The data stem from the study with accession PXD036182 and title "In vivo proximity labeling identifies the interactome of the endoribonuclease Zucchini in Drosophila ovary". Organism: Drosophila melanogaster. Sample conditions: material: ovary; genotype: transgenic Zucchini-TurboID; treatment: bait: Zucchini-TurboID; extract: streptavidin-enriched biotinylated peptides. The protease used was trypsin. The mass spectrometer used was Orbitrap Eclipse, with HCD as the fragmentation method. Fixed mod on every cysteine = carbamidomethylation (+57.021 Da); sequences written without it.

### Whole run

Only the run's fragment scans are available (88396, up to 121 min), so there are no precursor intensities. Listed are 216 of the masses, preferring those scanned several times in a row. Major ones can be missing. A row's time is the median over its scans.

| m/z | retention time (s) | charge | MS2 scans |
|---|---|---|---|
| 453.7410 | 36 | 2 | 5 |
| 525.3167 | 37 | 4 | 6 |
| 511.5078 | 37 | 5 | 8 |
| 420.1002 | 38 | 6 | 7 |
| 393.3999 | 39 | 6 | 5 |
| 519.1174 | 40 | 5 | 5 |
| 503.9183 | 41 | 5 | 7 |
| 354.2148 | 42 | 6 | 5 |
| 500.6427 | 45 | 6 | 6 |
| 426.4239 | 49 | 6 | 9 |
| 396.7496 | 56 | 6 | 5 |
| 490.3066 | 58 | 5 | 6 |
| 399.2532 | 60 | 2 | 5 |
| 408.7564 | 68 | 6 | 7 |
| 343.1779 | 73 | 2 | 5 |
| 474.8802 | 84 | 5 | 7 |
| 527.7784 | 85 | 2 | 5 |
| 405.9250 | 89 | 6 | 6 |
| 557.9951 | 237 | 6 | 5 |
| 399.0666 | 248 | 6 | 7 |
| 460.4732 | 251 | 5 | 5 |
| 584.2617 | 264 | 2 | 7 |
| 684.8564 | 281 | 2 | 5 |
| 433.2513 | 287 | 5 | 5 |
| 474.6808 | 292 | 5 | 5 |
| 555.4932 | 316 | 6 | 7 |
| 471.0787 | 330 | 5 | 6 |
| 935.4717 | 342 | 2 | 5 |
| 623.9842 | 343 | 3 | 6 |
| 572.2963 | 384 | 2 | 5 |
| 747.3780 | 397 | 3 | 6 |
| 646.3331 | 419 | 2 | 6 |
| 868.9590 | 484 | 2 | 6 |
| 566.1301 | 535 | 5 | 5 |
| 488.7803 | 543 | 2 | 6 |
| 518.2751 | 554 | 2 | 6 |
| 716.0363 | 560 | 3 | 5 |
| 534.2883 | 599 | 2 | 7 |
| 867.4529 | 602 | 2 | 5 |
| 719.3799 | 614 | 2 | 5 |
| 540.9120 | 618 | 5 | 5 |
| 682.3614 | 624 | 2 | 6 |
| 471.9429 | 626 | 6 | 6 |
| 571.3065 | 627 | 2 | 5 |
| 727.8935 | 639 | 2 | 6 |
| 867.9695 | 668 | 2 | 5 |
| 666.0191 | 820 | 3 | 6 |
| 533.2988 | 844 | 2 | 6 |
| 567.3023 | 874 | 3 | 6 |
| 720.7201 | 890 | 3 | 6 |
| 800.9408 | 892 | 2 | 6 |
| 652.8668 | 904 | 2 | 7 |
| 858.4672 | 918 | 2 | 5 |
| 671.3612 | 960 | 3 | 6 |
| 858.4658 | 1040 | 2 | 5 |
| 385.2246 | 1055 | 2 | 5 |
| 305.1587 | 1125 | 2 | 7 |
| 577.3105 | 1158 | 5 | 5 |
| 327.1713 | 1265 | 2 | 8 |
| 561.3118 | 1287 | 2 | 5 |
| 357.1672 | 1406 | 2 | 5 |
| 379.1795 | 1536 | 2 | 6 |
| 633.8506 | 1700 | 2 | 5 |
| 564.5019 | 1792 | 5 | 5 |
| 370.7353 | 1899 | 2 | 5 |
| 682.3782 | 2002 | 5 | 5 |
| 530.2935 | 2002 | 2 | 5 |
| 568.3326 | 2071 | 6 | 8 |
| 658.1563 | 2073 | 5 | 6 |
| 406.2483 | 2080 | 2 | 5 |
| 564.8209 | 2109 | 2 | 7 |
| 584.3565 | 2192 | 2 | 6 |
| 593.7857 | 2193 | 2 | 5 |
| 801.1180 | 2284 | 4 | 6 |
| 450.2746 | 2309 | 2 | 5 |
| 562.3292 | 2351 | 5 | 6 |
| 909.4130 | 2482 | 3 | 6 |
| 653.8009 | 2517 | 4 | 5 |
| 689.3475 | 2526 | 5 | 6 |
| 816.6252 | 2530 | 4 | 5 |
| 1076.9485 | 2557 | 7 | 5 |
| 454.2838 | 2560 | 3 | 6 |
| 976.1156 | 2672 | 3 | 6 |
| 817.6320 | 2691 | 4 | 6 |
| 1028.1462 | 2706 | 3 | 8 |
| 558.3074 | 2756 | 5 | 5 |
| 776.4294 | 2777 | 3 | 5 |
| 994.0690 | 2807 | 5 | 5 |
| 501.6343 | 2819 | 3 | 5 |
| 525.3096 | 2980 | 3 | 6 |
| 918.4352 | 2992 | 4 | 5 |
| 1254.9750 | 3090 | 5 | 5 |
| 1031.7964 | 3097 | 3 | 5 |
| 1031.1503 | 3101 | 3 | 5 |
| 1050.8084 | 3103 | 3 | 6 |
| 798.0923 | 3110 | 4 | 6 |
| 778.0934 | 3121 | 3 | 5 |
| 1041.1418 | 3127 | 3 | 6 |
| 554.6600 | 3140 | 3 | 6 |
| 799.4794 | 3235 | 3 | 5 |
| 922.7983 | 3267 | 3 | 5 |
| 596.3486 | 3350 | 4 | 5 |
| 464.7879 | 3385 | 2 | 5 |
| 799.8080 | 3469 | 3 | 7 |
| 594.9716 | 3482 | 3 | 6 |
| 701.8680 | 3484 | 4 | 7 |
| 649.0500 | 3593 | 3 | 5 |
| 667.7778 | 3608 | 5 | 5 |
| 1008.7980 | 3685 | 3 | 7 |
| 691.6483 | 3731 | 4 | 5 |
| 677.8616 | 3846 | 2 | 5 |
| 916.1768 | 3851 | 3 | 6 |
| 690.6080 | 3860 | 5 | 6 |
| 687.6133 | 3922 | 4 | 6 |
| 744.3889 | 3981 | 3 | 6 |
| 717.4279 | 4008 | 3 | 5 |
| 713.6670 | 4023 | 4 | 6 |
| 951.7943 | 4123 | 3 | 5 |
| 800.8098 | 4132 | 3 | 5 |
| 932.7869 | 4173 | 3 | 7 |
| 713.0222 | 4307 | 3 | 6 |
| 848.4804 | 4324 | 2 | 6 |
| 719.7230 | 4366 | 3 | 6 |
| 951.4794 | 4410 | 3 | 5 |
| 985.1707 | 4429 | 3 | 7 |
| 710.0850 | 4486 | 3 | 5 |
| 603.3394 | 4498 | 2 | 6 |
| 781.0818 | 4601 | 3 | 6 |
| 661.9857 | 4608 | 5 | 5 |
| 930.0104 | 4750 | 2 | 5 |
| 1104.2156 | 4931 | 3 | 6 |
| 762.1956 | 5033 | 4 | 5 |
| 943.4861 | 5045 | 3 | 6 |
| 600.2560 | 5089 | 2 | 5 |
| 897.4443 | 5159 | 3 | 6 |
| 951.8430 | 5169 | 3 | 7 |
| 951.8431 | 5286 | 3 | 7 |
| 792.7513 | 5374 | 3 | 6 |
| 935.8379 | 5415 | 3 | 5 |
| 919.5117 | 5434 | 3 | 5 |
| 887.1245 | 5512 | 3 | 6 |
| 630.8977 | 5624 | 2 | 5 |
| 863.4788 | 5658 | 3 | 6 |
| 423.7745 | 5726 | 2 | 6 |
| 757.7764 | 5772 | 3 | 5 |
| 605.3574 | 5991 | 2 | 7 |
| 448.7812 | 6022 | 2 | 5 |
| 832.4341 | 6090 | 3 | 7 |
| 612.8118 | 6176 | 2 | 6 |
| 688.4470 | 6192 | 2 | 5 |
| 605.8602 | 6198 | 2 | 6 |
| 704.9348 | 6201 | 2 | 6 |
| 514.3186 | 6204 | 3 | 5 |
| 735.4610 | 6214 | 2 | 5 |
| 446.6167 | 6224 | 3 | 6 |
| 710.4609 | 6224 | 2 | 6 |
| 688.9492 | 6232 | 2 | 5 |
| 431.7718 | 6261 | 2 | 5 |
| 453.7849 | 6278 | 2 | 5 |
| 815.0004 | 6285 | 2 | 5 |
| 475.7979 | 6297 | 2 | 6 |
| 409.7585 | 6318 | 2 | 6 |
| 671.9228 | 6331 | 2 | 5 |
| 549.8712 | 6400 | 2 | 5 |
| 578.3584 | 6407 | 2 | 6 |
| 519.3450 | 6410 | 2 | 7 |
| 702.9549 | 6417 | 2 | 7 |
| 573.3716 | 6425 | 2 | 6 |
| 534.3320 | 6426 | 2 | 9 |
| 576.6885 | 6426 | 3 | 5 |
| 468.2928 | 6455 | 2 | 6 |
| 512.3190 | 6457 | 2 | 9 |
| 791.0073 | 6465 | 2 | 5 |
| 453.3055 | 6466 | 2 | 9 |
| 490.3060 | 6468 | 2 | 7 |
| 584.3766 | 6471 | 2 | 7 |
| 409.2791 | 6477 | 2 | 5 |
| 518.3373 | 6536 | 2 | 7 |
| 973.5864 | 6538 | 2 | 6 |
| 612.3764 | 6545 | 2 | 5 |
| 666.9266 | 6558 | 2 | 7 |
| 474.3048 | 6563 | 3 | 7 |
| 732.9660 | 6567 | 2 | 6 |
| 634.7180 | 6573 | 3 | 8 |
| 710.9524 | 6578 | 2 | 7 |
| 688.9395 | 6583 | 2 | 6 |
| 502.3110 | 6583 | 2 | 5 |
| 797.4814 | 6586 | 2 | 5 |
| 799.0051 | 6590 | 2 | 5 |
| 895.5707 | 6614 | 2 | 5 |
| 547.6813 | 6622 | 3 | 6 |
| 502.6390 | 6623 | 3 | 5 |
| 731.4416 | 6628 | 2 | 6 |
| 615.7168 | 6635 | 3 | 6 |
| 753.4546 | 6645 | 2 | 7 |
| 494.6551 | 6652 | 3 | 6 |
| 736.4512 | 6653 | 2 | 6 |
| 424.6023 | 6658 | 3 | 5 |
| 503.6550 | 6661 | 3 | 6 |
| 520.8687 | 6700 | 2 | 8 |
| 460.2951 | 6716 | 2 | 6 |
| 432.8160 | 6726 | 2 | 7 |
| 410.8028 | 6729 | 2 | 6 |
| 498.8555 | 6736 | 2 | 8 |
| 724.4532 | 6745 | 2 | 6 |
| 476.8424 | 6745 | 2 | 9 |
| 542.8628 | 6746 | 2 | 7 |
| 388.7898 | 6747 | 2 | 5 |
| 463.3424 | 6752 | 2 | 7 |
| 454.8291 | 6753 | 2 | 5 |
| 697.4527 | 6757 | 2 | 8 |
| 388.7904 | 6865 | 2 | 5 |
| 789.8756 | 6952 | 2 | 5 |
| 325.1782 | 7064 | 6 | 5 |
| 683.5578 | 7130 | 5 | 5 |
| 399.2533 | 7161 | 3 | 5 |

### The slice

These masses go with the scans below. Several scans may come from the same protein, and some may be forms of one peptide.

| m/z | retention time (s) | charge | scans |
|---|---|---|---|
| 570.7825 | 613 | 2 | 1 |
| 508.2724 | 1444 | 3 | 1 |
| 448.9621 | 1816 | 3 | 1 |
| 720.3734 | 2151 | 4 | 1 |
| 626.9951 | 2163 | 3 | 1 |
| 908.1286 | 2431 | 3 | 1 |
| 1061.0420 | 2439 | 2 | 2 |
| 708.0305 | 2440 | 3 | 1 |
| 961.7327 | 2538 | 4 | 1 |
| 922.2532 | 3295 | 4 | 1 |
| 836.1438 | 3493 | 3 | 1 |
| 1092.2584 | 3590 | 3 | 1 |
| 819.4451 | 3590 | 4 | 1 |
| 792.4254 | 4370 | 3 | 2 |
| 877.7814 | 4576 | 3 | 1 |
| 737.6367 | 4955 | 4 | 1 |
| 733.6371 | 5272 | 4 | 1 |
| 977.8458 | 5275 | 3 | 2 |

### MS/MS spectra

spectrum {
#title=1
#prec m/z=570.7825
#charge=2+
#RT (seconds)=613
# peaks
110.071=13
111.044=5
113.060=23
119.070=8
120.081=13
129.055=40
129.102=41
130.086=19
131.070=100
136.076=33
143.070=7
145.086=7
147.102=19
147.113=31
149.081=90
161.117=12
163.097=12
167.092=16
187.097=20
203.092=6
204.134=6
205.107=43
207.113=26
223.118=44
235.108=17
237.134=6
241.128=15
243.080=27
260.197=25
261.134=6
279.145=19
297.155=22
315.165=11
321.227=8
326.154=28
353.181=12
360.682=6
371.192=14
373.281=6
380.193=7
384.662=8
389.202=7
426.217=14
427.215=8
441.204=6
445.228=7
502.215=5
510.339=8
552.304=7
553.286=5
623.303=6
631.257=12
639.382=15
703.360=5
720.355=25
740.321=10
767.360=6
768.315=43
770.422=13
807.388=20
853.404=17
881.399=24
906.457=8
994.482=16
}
Fragment annotation: 147.11 y1 +K, 623.30 y5, 720.36 y6 +P, 360.68 y6(2+), 807.39 y7 +S, 906.46 y8 +V, 235.11 b2 +AY, 129.10 y1-H2O, 130.09 y1-NH3, 207.11 a2, 136.08 Imm-Y
Potential peptides:
#1 AYVSPPEYSK [confident, 99%]
Source protein: Chorion protein S19 (Cp19, P07186)

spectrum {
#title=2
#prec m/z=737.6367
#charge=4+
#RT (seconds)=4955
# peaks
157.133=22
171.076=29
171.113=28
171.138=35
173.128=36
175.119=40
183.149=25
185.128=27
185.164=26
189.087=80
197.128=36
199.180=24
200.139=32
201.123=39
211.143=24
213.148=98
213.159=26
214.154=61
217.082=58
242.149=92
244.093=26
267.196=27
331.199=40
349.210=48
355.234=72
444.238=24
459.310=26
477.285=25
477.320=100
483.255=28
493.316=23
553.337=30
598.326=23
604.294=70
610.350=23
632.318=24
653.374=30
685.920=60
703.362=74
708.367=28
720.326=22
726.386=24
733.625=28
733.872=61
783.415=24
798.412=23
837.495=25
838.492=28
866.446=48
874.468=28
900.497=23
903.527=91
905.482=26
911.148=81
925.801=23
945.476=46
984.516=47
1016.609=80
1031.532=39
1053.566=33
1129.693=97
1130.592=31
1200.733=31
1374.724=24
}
Fragment annotation: 604.29 y5, 703.36 y6 +V, 1031.53 y9 +TNL, 1130.59 y10 +V, 874.47 y15(2+), 632.32 y16(3+) +M(+15.99), 911.15 y24(3+), 217.08 b2 +SE, 798.41 b7, 1053.57 b10 +ALA, 483.26 b9-NH3(2+), 189.09 a2, 653.37 internal-PSRLQA
Potential peptides:
#1 SEPSRLQALAM(+15.99)QFVDKVTNLVDVNEK [probable, 90%]
Source protein: Eukaryotic translation initiation factor 3 subunit C (eIF3c, A1ZAX1)

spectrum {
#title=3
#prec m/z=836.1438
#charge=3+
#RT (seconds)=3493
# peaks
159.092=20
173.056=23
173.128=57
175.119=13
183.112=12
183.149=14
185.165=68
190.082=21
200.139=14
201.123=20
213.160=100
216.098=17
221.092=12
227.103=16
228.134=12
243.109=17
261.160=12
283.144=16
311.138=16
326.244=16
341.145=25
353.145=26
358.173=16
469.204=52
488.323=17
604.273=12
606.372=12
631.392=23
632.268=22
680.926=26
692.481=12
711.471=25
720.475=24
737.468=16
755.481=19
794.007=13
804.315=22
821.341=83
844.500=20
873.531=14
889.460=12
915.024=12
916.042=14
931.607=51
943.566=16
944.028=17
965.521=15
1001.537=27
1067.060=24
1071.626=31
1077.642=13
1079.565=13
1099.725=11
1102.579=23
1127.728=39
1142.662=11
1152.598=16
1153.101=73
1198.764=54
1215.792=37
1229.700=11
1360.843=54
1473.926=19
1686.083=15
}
Fragment annotation: 190.08 y2 +GN, 353.15 y3 +Y, 821.34 y7, 213.16 b2 +VI, 326.24 b3 +L, 692.48 b6 +PIR, 931.61 b9 +PAA, 1127.73 b11 +PV, 1198.76 b12 +A, 720.48 b14(2+) +KL, 794.01 b15(2+) +F, 1686.08 b16 +V, 1077.64 b20(2+), 173.06 y2-NH3, 804.32 y7-NH3, 711.47 b14-H2O(2+), 185.17 a2, 341.15 internal-PEN, 469.20 internal-PENQ, 488.32 internal-KLFV, 606.37 internal-PIRPAA, 632.27 internal-PENQY
Potential peptides:
#1 VILPIRPAAPVAKLFVPENQYGN [confident, 99%]
Source protein: Chorion protein S19 (Cp19, P07186)

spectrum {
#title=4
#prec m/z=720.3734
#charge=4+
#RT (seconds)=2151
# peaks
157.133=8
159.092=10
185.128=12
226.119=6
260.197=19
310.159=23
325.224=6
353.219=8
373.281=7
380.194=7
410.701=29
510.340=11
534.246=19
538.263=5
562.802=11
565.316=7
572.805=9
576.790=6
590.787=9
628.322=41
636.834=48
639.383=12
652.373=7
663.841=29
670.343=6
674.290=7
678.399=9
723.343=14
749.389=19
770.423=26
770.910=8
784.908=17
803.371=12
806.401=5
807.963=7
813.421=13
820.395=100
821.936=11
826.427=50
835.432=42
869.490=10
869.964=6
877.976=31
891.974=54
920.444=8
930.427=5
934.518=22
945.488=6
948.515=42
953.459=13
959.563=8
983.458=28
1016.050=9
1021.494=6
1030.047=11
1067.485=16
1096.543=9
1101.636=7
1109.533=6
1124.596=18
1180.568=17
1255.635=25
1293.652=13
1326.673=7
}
Fragment annotation: 538.26 y4, 723.34 y6 +GQ, 820.40 y7 +P, 410.70 y7(2+), 983.46 y8 +Y, 1096.54 y9 +L, 572.81 b10(2+), 636.83 b11(2+) +Q, 749.39 b14(2+) +PAG, 784.91 b15(2+) +A, 835.43 b16(2+) +T, 891.97 b17(2+) +L, 948.52 b18(2+) +L, 1030.05 b19(2+) +Y, 803.37 y7-NH3, 1293.65 y11-NH3, 1255.64 b11-NH3, 628.32 b11-NH3(2+), 826.43 b16-H2O(2+), 226.12 internal-QP, 674.29 internal-PGQNNY, 159.09 Imm-W
Potential peptides:
#1 RAGYGPRWTVQPAGATLLYPGQNNYK [probable, 90%]
Source protein: Chorion protein S19 (Cp19, P07186)

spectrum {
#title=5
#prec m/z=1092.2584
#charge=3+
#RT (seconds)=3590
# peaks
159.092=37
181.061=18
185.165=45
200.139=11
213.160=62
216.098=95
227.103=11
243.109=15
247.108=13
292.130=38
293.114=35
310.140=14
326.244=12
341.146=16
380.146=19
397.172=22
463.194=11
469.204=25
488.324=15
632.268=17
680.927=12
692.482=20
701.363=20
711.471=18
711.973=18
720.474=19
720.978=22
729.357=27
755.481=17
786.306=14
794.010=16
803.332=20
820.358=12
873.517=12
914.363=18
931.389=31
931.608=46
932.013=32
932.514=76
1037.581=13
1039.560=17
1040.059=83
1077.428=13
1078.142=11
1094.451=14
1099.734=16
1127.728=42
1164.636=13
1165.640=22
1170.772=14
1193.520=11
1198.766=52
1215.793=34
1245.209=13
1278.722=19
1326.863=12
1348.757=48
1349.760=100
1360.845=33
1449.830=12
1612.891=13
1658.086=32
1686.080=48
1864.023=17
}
Relative to scan 3, this peptide measures about 768.34 Da heavier. Shared peaks include scan 3's b3, b6, b9, b11, b12, b14(2+), b15(2+) and b16.
Fragment annotation: 310.14 y2 +QY, 397.17 y3 +S, 213.16 b2 +VI, 326.24 b3 +L, 692.48 b6 +PIR, 931.61 b9 +PAA, 1127.73 b11 +PV, 1198.77 b12 +A, 1326.86 b13 +K, 720.47 b14(2+) +L, 794.01 b15(2+) +F, 1686.08 b16 +V, 292.13 y2-H2O, 293.11 y2-NH3, 380.15 y3-NH3, 711.47 b14-H2O(2+), 185.17 a2, 1099.73 a11, 1170.77 a12, 1658.09 a16, 341.15 internal-PEN, 463.19 internal-NQYG, 469.20 internal-PENQ, 488.32 internal-KLFV, 632.27 internal-PENQY, 711.97 b14-H2O(2+) M+1, 720.98 b14(2+) M+1
Potential peptides:
#1 VILPIRPAAPVAKLFVPENQYGNQYVSQY [probable, 90%]
Source protein: Chorion protein S19 (Cp19, P07186)

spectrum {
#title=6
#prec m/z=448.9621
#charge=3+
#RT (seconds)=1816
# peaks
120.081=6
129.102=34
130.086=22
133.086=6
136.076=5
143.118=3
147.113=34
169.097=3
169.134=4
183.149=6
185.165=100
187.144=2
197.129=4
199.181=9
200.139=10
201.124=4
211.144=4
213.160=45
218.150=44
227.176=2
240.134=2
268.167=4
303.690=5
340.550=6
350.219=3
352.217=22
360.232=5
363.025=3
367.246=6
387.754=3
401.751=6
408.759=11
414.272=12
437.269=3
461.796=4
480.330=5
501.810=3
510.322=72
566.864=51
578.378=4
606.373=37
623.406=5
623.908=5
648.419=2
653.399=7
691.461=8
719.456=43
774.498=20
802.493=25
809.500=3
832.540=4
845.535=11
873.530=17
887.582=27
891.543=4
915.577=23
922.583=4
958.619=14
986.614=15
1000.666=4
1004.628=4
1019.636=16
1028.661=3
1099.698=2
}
Fragment annotation: 147.11 y1 +K, 218.15 y2 +A, 414.27 y4 +PV, 653.40 y7 +PAA, 809.50 y8 +R, 922.58 y9 +I, 461.80 y9(2+), 1019.64 y10 +P, 510.32 y10(2+), 340.55 y10(3+), 566.86 y11(2+) +L, 623.41 y12(2+) +I, 213.16 b2 +VI, 1028.66 b10, 129.10 y1-H2O, 130.09 y1-NH3, 200.14 y2-H2O, 201.12 y2-NH3, 501.81 y10-NH3(2+), 185.17 a2, 1000.67 a10, 169.10 internal-PA, 169.13 internal-PV-CO, 183.15 internal-LP-CO, 197.13 internal-PV, 199.18 internal-IL-CO, 211.14 internal-LP, 227.18 internal-IL, 240.13 internal-PAA, 268.17 internal-APV, 367.25 internal-PIR, 480.33 internal-LPIR, 606.37 internal-PIRPAA, 623.91 y12(2+) M+1
Potential peptides:
#1 VILPIRPAAPVAK [confident, 99%]
Source protein: Chorion protein S19 (Cp19, P07186)

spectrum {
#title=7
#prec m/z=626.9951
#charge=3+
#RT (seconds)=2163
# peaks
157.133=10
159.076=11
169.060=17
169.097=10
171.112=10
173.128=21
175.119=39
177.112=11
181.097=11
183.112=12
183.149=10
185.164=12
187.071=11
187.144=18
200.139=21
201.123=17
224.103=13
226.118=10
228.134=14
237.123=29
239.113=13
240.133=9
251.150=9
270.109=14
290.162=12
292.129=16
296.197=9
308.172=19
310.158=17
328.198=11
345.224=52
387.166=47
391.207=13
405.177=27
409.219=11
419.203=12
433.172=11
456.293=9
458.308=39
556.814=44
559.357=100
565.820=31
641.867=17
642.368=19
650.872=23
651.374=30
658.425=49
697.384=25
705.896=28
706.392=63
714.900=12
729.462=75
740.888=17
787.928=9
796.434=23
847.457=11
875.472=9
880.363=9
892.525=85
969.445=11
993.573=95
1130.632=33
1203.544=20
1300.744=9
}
Fragment annotation: 175.12 y1 +R, 345.22 y3 +GL, 458.31 y4 +I, 559.36 y5 +T, 658.43 y6 +V, 729.46 y7 +A, 892.53 y8 +Y, 993.57 y9 +T, 1130.63 y10 +H, 565.82 y10(2+), 1300.74 y12 +GL, 650.87 y12(2+), 714.90 y13(2+) +Q, 796.43 y14(2+) +Y, 875.47 y16(2+) +GT, 187.07 b2 +EG, 328.20 y3-NH3, 556.81 y10-H2O(2+), 641.87 y12-H2O(2+), 705.90 y13-H2O(2+), 706.39 y13-NH3(2+), 169.06 b2-H2O, 270.11 b3-H2O, 433.17 b4-H2O, 969.45 b9-H2O, 1203.54 b11-H2O, 159.08 a2, 171.11 internal-GL, 173.13 internal-VT-CO, 183.11 internal-VT-H2O, 201.12 internal-VT, 239.11 internal-HT, 251.15 internal-LH, 292.13 internal-YQ, 308.17 internal-GLH, 409.22 internal-GLHT, 642.37 y12-H2O(2+) M+1, 651.37 y12(2+) M+1
Potential peptides:
#1 EGTYQGLHTYAVTIGLR [confident, 99%]
Source protein: Cytochrome c oxidase subunit 3 (mt:CoIII, P00417)

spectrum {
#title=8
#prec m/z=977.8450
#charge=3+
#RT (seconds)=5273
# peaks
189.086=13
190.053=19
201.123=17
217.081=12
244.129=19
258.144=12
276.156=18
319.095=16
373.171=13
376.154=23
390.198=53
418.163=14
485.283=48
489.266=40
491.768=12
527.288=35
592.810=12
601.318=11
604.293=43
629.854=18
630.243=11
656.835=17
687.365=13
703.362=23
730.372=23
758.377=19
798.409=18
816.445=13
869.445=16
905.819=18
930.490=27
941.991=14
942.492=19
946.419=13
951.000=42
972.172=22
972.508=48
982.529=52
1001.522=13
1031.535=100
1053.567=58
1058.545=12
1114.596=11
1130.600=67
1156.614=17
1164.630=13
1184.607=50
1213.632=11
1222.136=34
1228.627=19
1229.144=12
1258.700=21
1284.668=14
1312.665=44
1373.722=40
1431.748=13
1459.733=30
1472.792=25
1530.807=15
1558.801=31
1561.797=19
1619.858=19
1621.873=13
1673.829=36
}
Relative to scan 2, this peptide measures about 16.00 Da lighter. The peaks in common include that scan's b2, b7, b10, y5, y6, y9 and y10. Moved by the same mass, divided by the ion's charge: that scan's y24(3+) to 905.82.
Fragment annotation: 276.16 y2 +EK, 390.20 y3 +N, 489.27 y4 +V, 604.29 y5 +D, 703.36 y6 +V, 816.45 y7 +L, 930.49 y8 +N, 1031.54 y9 +T, 1130.60 y10 +V, 1258.70 y11 +K, 629.85 y11(2+), 1373.72 y12 +D, 687.37 y12(2+), 1472.79 y13 +V, 1619.86 y14 +F, 905.82 y24(3+), 217.08 b2 +SE, 798.41 b7, 869.45 b8 +A, 982.53 b9 +L, 491.77 b9(2+), 1053.57 b10 +A, 527.29 b10(2+), 1184.61 b11 +M, 592.81 b11(2+), 1312.67 b12 +Q, 656.84 b12(2+), 1459.73 b13 +F, 730.37 b13(2+), 1558.80 b14 +V, 1673.83 b15 +D, 951.00 b17(2+) +KV, 1001.52 b18(2+) +T, 1058.55 b19(2+) +N, 1164.63 b21(2+) +LV, 1222.14 b22(2+) +D, 258.14 y2-H2O, 373.17 y3-NH3, 941.99 b17-H2O(2+), 942.49 b17-NH3(2+), 1213.63 b22-NH3(2+), 189.09 a2, 1156.61 a11, 1284.67 a12, 1431.75 a13, 1530.81 a14, 972.17 parent-NH3(3+), 201.12 internal-VT, 244.13 internal-DK, 485.28 internal-SRLQ, 972.51 parent-NH3(3+) M+1
Potential peptides:
#1 SEPSRLQALAMQFVDKVTNLVDVNEK [confident, 99%]
Source protein: Eukaryotic translation initiation factor 3 subunit C (eIF3c, A1ZAX1)

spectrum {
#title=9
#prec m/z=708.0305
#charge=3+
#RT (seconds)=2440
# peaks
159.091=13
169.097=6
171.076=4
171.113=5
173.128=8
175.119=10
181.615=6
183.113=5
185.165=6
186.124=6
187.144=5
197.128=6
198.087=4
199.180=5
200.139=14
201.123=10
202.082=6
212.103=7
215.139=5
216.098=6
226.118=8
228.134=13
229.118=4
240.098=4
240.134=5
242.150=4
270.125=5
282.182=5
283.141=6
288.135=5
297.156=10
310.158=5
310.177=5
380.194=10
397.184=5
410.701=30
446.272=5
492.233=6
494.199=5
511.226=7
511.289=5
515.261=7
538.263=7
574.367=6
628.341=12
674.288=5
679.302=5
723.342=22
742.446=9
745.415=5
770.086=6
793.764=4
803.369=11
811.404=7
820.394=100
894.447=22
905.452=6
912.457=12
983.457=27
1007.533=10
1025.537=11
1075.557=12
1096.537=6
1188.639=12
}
Fragment annotation: 310.18 y2 +YK, 538.26 y4 +NN, 723.34 y6 +GQ, 820.39 y7 +P, 410.70 y7(2+), 983.46 y8 +Y, 492.23 y8(2+), 1096.54 y9 +L, 288.14 b2 +WT, 515.26 b4 +VQ, 811.40 b8, 912.46 b9 +T, 1025.54 b10 +L, 803.37 y7-NH3, 270.13 b2-H2O, 894.45 b9-H2O, 1007.53 b10-H2O, 169.10 internal-PA, 173.13 internal-TV-CO, 183.11 internal-TV-H2O, 187.14 internal-TL-CO, 197.13 internal-TL-H2O, 200.14 internal-VQ-CO, 201.12 internal-TV, 215.14 internal-TL, 226.12 internal-QP, 228.13 internal-VQ, 283.14 internal-PGQ, 297.16 internal-QPA, 397.18 internal-PGQN, 511.23 internal-PGQNN, 511.29 internal-PAGATL, 674.29 internal-PGQNNY, 159.09 Imm-W
Potential peptides:
#1 WTVQPAGATLLYPGQNNYK via the M+1 peak [confident, 99%]
Source protein: Chorion protein S19 (Cp19, P07186)

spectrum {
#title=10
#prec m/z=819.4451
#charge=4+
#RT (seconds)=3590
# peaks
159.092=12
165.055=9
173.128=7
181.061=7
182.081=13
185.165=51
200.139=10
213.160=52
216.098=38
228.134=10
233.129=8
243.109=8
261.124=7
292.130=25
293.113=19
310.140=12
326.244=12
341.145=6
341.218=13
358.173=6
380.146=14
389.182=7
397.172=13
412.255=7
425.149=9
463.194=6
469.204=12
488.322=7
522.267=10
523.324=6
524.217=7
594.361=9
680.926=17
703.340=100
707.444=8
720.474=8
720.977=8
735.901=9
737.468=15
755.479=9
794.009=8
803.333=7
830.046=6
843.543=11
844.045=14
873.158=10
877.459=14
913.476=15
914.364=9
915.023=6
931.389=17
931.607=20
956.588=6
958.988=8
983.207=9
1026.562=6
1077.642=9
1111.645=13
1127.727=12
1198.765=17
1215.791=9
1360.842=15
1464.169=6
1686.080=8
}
Same neutral mass as scan 5, in a different charge state and at about the same time. The peaks in common include scan 5's b9, b11, b12, b14(2+), b15(2+), b16, y2 and y3.
Fragment annotation: 182.08 y1 +Y, 310.14 y2 +Q, 397.17 y3 +S, 213.16 b2 +VI, 326.24 b3 +L, 931.61 b9, 1127.73 b11 +PV, 1198.77 b12 +A, 720.47 b14(2+) +KL, 794.01 b15(2+) +F, 1686.08 b16 +V, 843.54 b16(2+), 956.59 b18(2+) +PE, 1077.64 b20(2+) +NQ, 292.13 y2-H2O, 293.11 y2-NH3, 380.15 y3-NH3, 185.17 a2, 341.15 internal-PEN, 463.19 internal-NQYG, 469.20 internal-PENQ, 488.32 internal-KLFV, 720.98 b14(2+) M+1, 844.05 b16(2+) M+1
Potential peptides:
#1 VILPIRPAAPVAKLFVPENQYGNQYVSQY [probable, 90%]
Source protein: Chorion protein S19 (Cp19, P07186)

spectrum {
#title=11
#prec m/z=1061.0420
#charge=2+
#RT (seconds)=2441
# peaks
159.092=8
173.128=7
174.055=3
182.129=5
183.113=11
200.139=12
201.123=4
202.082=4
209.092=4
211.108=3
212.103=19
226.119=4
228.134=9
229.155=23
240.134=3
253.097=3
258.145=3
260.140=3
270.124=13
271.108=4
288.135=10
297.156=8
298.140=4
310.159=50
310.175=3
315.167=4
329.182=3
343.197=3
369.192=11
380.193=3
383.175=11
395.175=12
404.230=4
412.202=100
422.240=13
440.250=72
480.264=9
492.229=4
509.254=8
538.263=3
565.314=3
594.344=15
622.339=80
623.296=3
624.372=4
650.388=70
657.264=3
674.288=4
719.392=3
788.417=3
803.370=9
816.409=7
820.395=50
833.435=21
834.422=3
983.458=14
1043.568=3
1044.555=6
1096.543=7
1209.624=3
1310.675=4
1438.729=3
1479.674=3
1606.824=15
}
Against scan 4, this peptide measures about 757.40 Da lighter. Recurring here: that scan's y4, y7, y8 and y9.
Fragment annotation: 310.18 y2 +YK, 538.26 y4 +NN, 820.40 y7 +PGQ, 983.46 y8 +Y, 1096.54 y9 +L, 1209.62 y10 +L, 1310.68 y11 +T, 1438.73 y13 +GA, 1606.82 y15 +PA, 288.14 b2 +WT, 803.37 y7-NH3, 270.12 b2-H2O, 369.19 b3-H2O, 260.14 a2, 159.09 Imm-W
Potential peptides:
#1 WTVQPAGATLLYPGQNNYK [confident, 99%]
Source protein: Chorion protein S19 (Cp19, P07186)

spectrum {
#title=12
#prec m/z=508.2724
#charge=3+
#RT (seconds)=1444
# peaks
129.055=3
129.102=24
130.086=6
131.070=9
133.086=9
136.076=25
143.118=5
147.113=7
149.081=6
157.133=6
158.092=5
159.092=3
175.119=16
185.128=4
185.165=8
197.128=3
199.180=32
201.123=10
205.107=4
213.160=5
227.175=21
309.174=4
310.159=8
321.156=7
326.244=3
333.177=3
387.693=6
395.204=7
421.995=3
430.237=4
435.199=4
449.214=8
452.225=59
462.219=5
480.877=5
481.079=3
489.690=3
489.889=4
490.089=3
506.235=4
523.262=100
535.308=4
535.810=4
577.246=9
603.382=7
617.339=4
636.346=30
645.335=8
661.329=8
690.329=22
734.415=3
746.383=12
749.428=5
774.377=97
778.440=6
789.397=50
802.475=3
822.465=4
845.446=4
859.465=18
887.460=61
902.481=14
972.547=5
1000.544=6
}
Fragment annotation: 175.12 y1 +R, 395.20 y3 +GY, 452.23 y4 +G, 523.26 y5 +A, 636.35 y6 +I, 749.43 y7 +I, 449.21 b3 +YER, 645.34 b5 +PV, 774.38 b6 +E, 387.69 b6(2+), 887.46 b7 +I, 1000.54 b8 +I, 158.09 y1-NH3, 321.16 y2-NH3, 435.20 y4-NH3, 506.24 y5-NH3, 617.34 a5, 746.38 a6, 859.47 a7, 972.55 a8, 157.13 internal-IA-CO, 185.13 internal-IA, 197.13 internal-PV, 136.08 Imm-Y
Potential peptides:
#1 YERPVEIIAGGYR [confident, 99%]
Source protein: Chorion protein S19 (Cp19, P07186)
Likely also present: ILVLDEADK (2+), giving 147.11 y1, 227.18 b2, 326.24 b3, 333.18 y3, 462.22 y4, 577.25 y5, 690.33 y6, 789.40 y7, 902.48 y8

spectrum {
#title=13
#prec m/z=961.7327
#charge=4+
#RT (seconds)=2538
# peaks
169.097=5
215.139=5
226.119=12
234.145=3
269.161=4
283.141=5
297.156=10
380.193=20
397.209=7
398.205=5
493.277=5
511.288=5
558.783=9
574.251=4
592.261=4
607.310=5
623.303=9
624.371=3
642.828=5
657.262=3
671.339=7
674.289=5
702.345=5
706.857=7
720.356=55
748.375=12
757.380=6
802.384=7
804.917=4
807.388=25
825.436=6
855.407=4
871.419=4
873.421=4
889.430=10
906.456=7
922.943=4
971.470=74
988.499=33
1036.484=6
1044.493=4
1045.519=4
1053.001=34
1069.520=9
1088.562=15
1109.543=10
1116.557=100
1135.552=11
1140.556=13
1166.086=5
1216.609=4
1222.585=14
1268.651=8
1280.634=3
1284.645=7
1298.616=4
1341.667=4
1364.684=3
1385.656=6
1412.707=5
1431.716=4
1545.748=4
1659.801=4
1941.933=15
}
Relative to scan 1, this peptide measures about 2703.35 Da heavier. Shared peaks include scan 1's y5, y6, y7 and y8.
Fragment annotation: 234.15 y2 +SK, 397.21 y3 +Y, 623.30 y5 +PE, 720.36 y6 +P, 807.39 y7 +S, 906.46 y8 +V, 1069.52 y9 +Y, 1140.56 y10 +A, 1268.65 y11 +K, 1431.72 y12 +Y, 1545.75 y13 +N, 1659.80 y14 +N, 922.94 y16(2+) +GQ, 1941.93 y17 +P, 971.47 y17(2+), 1053.00 y18(2+) +Y, 1109.54 y19(2+) +L, 1166.09 y20(2+) +L, 1216.61 y21(2+) +T, 1280.63 y23(2+) +GA, 1364.68 y25(2+) +PA, 889.43 b8, 988.50 b9 +V, 1116.56 b10 +Q, 558.78 b10(2+), 607.31 b11(2+) +P, 1284.65 b12 +A, 642.83 b12(2+), 1341.67 b13 +G, 671.34 b13(2+), 1412.71 b14 +A, 706.86 b14(2+), 757.38 b15(2+) +T, 1044.49 y18-NH3(2+), 871.42 b8-H2O, 748.38 b15-H2O(2+), 804.92 b16-H2O(2+), 1088.56 a10, 169.10 internal-PA, 215.14 internal-TL, 226.12 internal-QP, 283.14 internal-PGQ, 297.16 internal-QPA, 398.21 internal-PAGAT, 511.29 internal-PAGATL, 574.25 internal-PPEYS, 674.29 internal-PGQNNY
Potential peptides:
#1 AGYGPRWTVQPAGATLLYPGQNNYKAYVSPPEYSK [confident, 99%]
Source protein: Chorion protein S19 (Cp19, P07186)

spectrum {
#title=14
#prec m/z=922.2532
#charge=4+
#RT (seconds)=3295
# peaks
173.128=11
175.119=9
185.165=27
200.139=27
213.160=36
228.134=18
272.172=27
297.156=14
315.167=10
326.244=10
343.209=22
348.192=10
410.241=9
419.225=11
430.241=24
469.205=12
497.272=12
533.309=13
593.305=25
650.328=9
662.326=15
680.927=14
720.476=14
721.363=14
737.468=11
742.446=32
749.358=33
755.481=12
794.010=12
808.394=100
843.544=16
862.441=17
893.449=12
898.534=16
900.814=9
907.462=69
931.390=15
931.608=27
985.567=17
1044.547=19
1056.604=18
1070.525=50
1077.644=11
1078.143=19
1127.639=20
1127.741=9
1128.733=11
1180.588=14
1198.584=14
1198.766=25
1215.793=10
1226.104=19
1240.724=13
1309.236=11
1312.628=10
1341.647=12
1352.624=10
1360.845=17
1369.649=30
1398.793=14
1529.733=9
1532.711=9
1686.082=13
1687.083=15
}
Relative to scan 5, the neutral mass is about 411.23 Da heavier. Recurring here: scan 5's b2, b3, b9, b12, b14(2+), b15(2+) and b16. Moved by the same mass: scan 5's y2 to 721.36 (y6 here), y3 to 808.39 (y7 here).
Fragment annotation: 175.12 y1 +R, 272.17 y2 +P, 343.21 y3 +A, 430.24 y4 +S, 593.31 y5 +Y, 297.16 y5(2+), 721.36 y6 +Q, 808.39 y7 +S, 907.46 y8 +V, 1070.53 y9 +Y, 1198.58 y10 +Q, 1312.63 y11 +N, 1369.65 y12 +G, 1532.71 y13 +Y, 213.16 b2 +VI, 326.24 b3 +L, 931.61 b9, 1198.77 b12 +PVA, 720.48 b14(2+) +KL, 794.01 b15(2+) +F, 1686.08 b16 +V, 843.54 b16(2+), 1077.64 b20(2+), 1352.62 y12-NH3, 185.17 a2, 200.14 internal-AK, 315.17 internal-VSQ, 469.21 internal-PENQ, 1078.14 b20(2+) M+1, 1687.08 b16 M+1
Potential peptides:
#1 VILPIRPAAPVAKLFVPENQYGNQYVSQYSAPR [confident, 99%]
Source protein: Chorion protein S19 (Cp19, P07186)

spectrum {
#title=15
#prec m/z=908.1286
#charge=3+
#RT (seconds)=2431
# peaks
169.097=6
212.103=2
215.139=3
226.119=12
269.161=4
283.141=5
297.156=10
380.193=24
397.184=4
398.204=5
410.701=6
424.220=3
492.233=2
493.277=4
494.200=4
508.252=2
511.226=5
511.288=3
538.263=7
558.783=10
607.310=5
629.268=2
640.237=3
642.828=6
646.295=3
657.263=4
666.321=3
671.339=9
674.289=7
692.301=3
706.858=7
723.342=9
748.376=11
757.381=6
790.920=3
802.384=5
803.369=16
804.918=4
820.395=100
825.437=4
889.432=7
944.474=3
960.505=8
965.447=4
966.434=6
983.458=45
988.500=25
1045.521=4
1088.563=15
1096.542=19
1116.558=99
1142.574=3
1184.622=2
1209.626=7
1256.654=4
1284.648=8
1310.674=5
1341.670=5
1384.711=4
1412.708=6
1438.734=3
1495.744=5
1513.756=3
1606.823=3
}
Against scan 4, the neutral mass is about 156.10 Da lighter. The peaks in common include that scan's y4, y6, y7, y7(2+), y8 and y9. Moved by the same mass, divided by the ion's charge: scan 4's b11(2+) to 558.78 (b10(2+) here), b14(2+) to 671.34 (b13(2+) here), b15(2+) to 706.86 (b14(2+) here), b16(2+) to 757.38 (b15(2+) here).
Fragment annotation: 424.22 y3 +NYK, 538.26 y4 +N, 666.32 y5 +Q, 723.34 y6 +G, 820.40 y7 +P, 410.70 y7(2+), 983.46 y8 +Y, 492.23 y8(2+), 1096.54 y9 +L, 1209.63 y10 +L, 1310.67 y11 +T, 1438.73 y13 +GA, 1606.82 y15 +PA, 889.43 b8, 988.50 b9 +V, 1116.56 b10 +Q, 558.78 b10(2+), 607.31 b11(2+) +P, 1284.65 b12 +A, 642.83 b12(2+), 1341.67 b13 +G, 671.34 b13(2+), 1412.71 b14 +A, 706.86 b14(2+), 1513.76 b15 +T, 757.38 b15(2+), 803.37 y7-NH3, 966.43 y8-NH3, 1495.74 b15-H2O, 748.38 b15-H2O(2+), 804.92 b16-H2O(2+), 960.51 a9, 1088.56 a10, 1256.65 a12, 1384.71 a14, 169.10 internal-PA, 215.14 internal-TL, 226.12 internal-QP, 283.14 internal-PGQ, 297.16 internal-QPA, 397.18 internal-PGQN, 398.20 internal-PAGAT, 511.23 internal-PGQNN, 511.29 internal-PAGATL, 674.29 internal-PGQNNY
Potential peptides:
#1 AGYGPRWTVQPAGATLLYPGQNNYK [confident, 99%]
Source protein: Chorion protein S19 (Cp19, P07186)

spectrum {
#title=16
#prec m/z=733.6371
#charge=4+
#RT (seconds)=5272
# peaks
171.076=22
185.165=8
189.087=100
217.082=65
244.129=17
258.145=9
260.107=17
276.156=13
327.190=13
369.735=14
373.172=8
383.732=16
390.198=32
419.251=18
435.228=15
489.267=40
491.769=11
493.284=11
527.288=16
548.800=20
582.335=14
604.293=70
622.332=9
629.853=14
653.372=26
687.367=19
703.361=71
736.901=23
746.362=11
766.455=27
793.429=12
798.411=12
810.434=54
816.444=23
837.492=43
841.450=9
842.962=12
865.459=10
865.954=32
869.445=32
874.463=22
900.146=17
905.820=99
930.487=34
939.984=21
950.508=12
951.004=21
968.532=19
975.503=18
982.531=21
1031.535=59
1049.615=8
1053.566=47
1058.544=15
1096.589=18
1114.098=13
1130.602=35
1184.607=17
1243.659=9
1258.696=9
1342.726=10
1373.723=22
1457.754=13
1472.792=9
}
Same neutral mass as scan 8, in a different charge state and at about the same time. The peaks in common include that scan's y9, y10, y11, y11(2+), y12, y12(2+), y13 and y24(3+).
Fragment annotation: 276.16 y2 +EK, 390.20 y3 +N, 489.27 y4 +V, 604.29 y5 +D, 703.36 y6 +V, 816.44 y7 +L, 930.49 y8 +N, 1031.54 y9 +T, 1130.60 y10 +V, 1258.70 y11 +K, 629.85 y11(2+), 1373.72 y12 +D, 687.37 y12(2+), 1472.79 y13 +V, 736.90 y13(2+), 810.43 y14(2+) +F, 874.46 y15(2+) +Q, 939.98 y16(2+) +M, 975.50 y17(2+) +A, 905.82 y24(3+), 217.08 b2 +SE, 798.41 b7, 869.45 b8 +A, 435.23 b8(2+), 982.53 b9 +L, 491.77 b9(2+), 1053.57 b10 +A, 527.29 b10(2+), 1184.61 b11 +M, 951.00 b17(2+), 1058.54 b19(2+) +TN, 258.15 y2-H2O, 373.17 y3-NH3, 865.46 y15-H2O(2+), 865.95 y15-NH3(2+), 189.09 a2, 841.45 a8, 244.13 internal-DK, 260.11 internal-MQ, 582.34 internal-PSRLQ, 653.37 internal-PSRLQA
Potential peptides:
#1 SEPSRLQALAMQFVDKVTNLVDVNEK [confident, 99%]
Source protein: Eukaryotic translation initiation factor 3 subunit C (eIF3c, A1ZAX1)

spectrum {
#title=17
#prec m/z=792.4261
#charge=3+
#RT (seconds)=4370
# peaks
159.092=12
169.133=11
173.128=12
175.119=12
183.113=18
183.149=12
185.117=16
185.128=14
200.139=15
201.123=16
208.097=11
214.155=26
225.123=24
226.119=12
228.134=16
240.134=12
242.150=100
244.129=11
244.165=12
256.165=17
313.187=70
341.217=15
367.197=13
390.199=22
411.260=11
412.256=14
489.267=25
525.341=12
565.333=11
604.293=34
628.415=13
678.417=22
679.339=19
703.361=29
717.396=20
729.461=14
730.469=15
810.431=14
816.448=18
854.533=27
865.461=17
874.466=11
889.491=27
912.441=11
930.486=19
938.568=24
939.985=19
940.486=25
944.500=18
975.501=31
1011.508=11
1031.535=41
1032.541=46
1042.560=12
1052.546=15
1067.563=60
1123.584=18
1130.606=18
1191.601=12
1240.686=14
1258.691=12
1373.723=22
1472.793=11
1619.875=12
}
Compared with scan 8, this peptide measures about 556.26 Da lighter. The peaks in common include scan 8's y7, y8, y9, y10, y11, y12, y13 and y14. Moved by the same mass: that scan's b7 to 242.15 (b2 here), b8 to 313.19 (b3 here).
Fragment annotation: 390.20 y3 +NEK, 489.27 y4 +V, 604.29 y5 +D, 703.36 y6 +V, 816.45 y7 +L, 930.49 y8 +N, 1031.54 y9 +T, 1130.61 y10 +V, 1258.69 y11 +K, 1373.72 y12 +D, 1472.79 y13 +V, 1619.88 y14 +F, 810.43 y14(2+), 874.47 y15(2+) +Q, 939.99 y16(2+) +M, 975.50 y17(2+) +A, 1067.56 y19(2+) +AL, 242.15 b2 +LQ, 313.19 b3 +A, 1240.69 y11-H2O, 865.46 y15-H2O(2+), 225.12 b2-NH3, 214.16 a2, 173.13 internal-VT-CO, 183.11 internal-VT-H2O, 185.13 internal-AL, 200.14 internal-NL-CO, 201.12 internal-VT, 228.13 internal-NL, 244.13 internal-DK, 256.17 internal-ALA, 940.49 y16(2+) M+1, 1032.54 y9 M+1
Potential peptides:
#1 LQALAMQFVDKVTNLVDVNEK [confident, 99%]
Source protein: Eukaryotic translation initiation factor 3 subunit C (eIF3c, A1ZAX1)

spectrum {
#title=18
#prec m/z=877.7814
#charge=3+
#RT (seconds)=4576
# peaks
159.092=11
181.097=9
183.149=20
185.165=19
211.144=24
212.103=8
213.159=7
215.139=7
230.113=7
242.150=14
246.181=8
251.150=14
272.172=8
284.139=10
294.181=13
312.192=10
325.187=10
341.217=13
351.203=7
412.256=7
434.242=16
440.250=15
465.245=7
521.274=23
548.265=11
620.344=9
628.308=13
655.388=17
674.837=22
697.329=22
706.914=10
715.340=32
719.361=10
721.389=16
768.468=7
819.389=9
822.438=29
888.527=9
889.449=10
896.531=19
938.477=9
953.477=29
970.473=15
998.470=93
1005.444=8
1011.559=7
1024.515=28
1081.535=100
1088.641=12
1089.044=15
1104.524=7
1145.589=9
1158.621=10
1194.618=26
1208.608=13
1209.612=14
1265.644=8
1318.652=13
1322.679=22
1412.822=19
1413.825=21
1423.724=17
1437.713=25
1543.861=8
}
Fragment annotation: 246.18 y2 +VK, 434.24 y4 +GM, 521.27 y5 +S, 620.34 y6 +V, 721.39 y7 +T, 822.44 y8 +T, 953.48 y9 +M, 1024.52 y10 +A, 1081.54 y11 +G, 1194.62 y12 +I, 1322.68 y14 +GA, 1423.72 y15 +T, 251.15 b2 +HL, 465.25 b4 +VD, 628.31 b5 +Y, 715.34 b6 +S, 998.47 b8 +PW, 548.27 b9(2+) +P, 1208.61 b10 +L, 1437.71 b13 +TGA, 719.36 b13(2+), 697.33 b6-H2O, 674.84 b12-H2O(2+), 970.47 a8, 183.15 internal-PL-CO, 185.17 internal-LV-CO, 211.14 internal-PL, 212.10 internal-TGA-H2O, 213.16 internal-LV, 215.14 internal-LT, 230.11 internal-TGA, 242.15 internal-GAI, 284.14 internal-PW, 294.18 internal-PLT-H2O, 312.19 internal-PLT, 440.25 internal-PLTGA, 159.09 Imm-W, 1209.61 b10 M+1
Potential peptides:
#1 HLVDYSPWPLTGAIGAMTTVSGMVK [confident, 99%]
Source protein: Cytochrome c oxidase subunit 3 (mt:CoIII, P00417)

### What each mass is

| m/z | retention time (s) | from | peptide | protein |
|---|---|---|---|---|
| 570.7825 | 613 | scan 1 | AYVSPPEYSK | Cp19 |
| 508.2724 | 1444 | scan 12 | YERPVEIIAGGYR | Cp19 |
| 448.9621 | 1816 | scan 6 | VILPIRPAAPVAK | Cp19 |
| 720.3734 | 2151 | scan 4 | RAGYGPRWTVQPAGATLLYPGQNNYK | Cp19 |
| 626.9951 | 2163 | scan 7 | EGTYQGLHTYAVTIGLR | mt:CoIII |
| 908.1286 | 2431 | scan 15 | AGYGPRWTVQPAGATLLYPGQNNYK | Cp19 |
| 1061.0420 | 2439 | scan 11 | WTVQPAGATLLYPGQNNYK | Cp19 |
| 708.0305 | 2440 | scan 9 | WTVQPAGATLLYPGQNNYK via the M+1 peak | Cp19 |
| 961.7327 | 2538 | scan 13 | AGYGPRWTVQPAGATLLYPGQNNYKAYVSPPEYSK | Cp19 |
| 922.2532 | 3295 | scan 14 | VILPIRPAAPVAKLFVPENQYGNQYVSQYSAPR | Cp19 |
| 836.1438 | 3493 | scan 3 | VILPIRPAAPVAKLFVPENQYGN | Cp19 |
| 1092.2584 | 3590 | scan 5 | VILPIRPAAPVAKLFVPENQYGNQYVSQY | Cp19 |
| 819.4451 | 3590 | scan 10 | VILPIRPAAPVAKLFVPENQYGNQYVSQY | Cp19 |
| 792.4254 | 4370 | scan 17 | LQALAMQFVDKVTNLVDVNEK | eIF3c |
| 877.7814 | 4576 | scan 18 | HLVDYSPWPLTGAIGAMTTVSGMVK | mt:CoIII |
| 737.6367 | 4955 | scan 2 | SEPSRLQALAM(+15.99)QFVDKVTNLVDVNEK | eIF3c |
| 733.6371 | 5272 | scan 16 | SEPSRLQALAMQFVDKVTNLVDVNEK | eIF3c |
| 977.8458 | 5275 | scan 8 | SEPSRLQALAMQFVDKVTNLVDVNEK | eIF3c |

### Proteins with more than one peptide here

- Scans 1, 3, 4, 5, 6, 9, 10, 11, 12, 13, 14 and 15: 10 peptides of Chorion protein S19 (Cp19, P07186). These scans cover residues 58-70 and 101-169 of its 173 residues.
- Scans 2, 8, 16 and 17: 2 peptides of Eukaryotic translation initiation factor 3 subunit C (eIF3c, A1ZAX1). These scans cover residues 813-838 of its 910 residues.
- Scans 7 and 18: 2 peptides of Cytochrome c oxidase subunit 3 (mt:CoIII, P00417). These scans cover residues 10-34 and 65-81 of its 262 residues.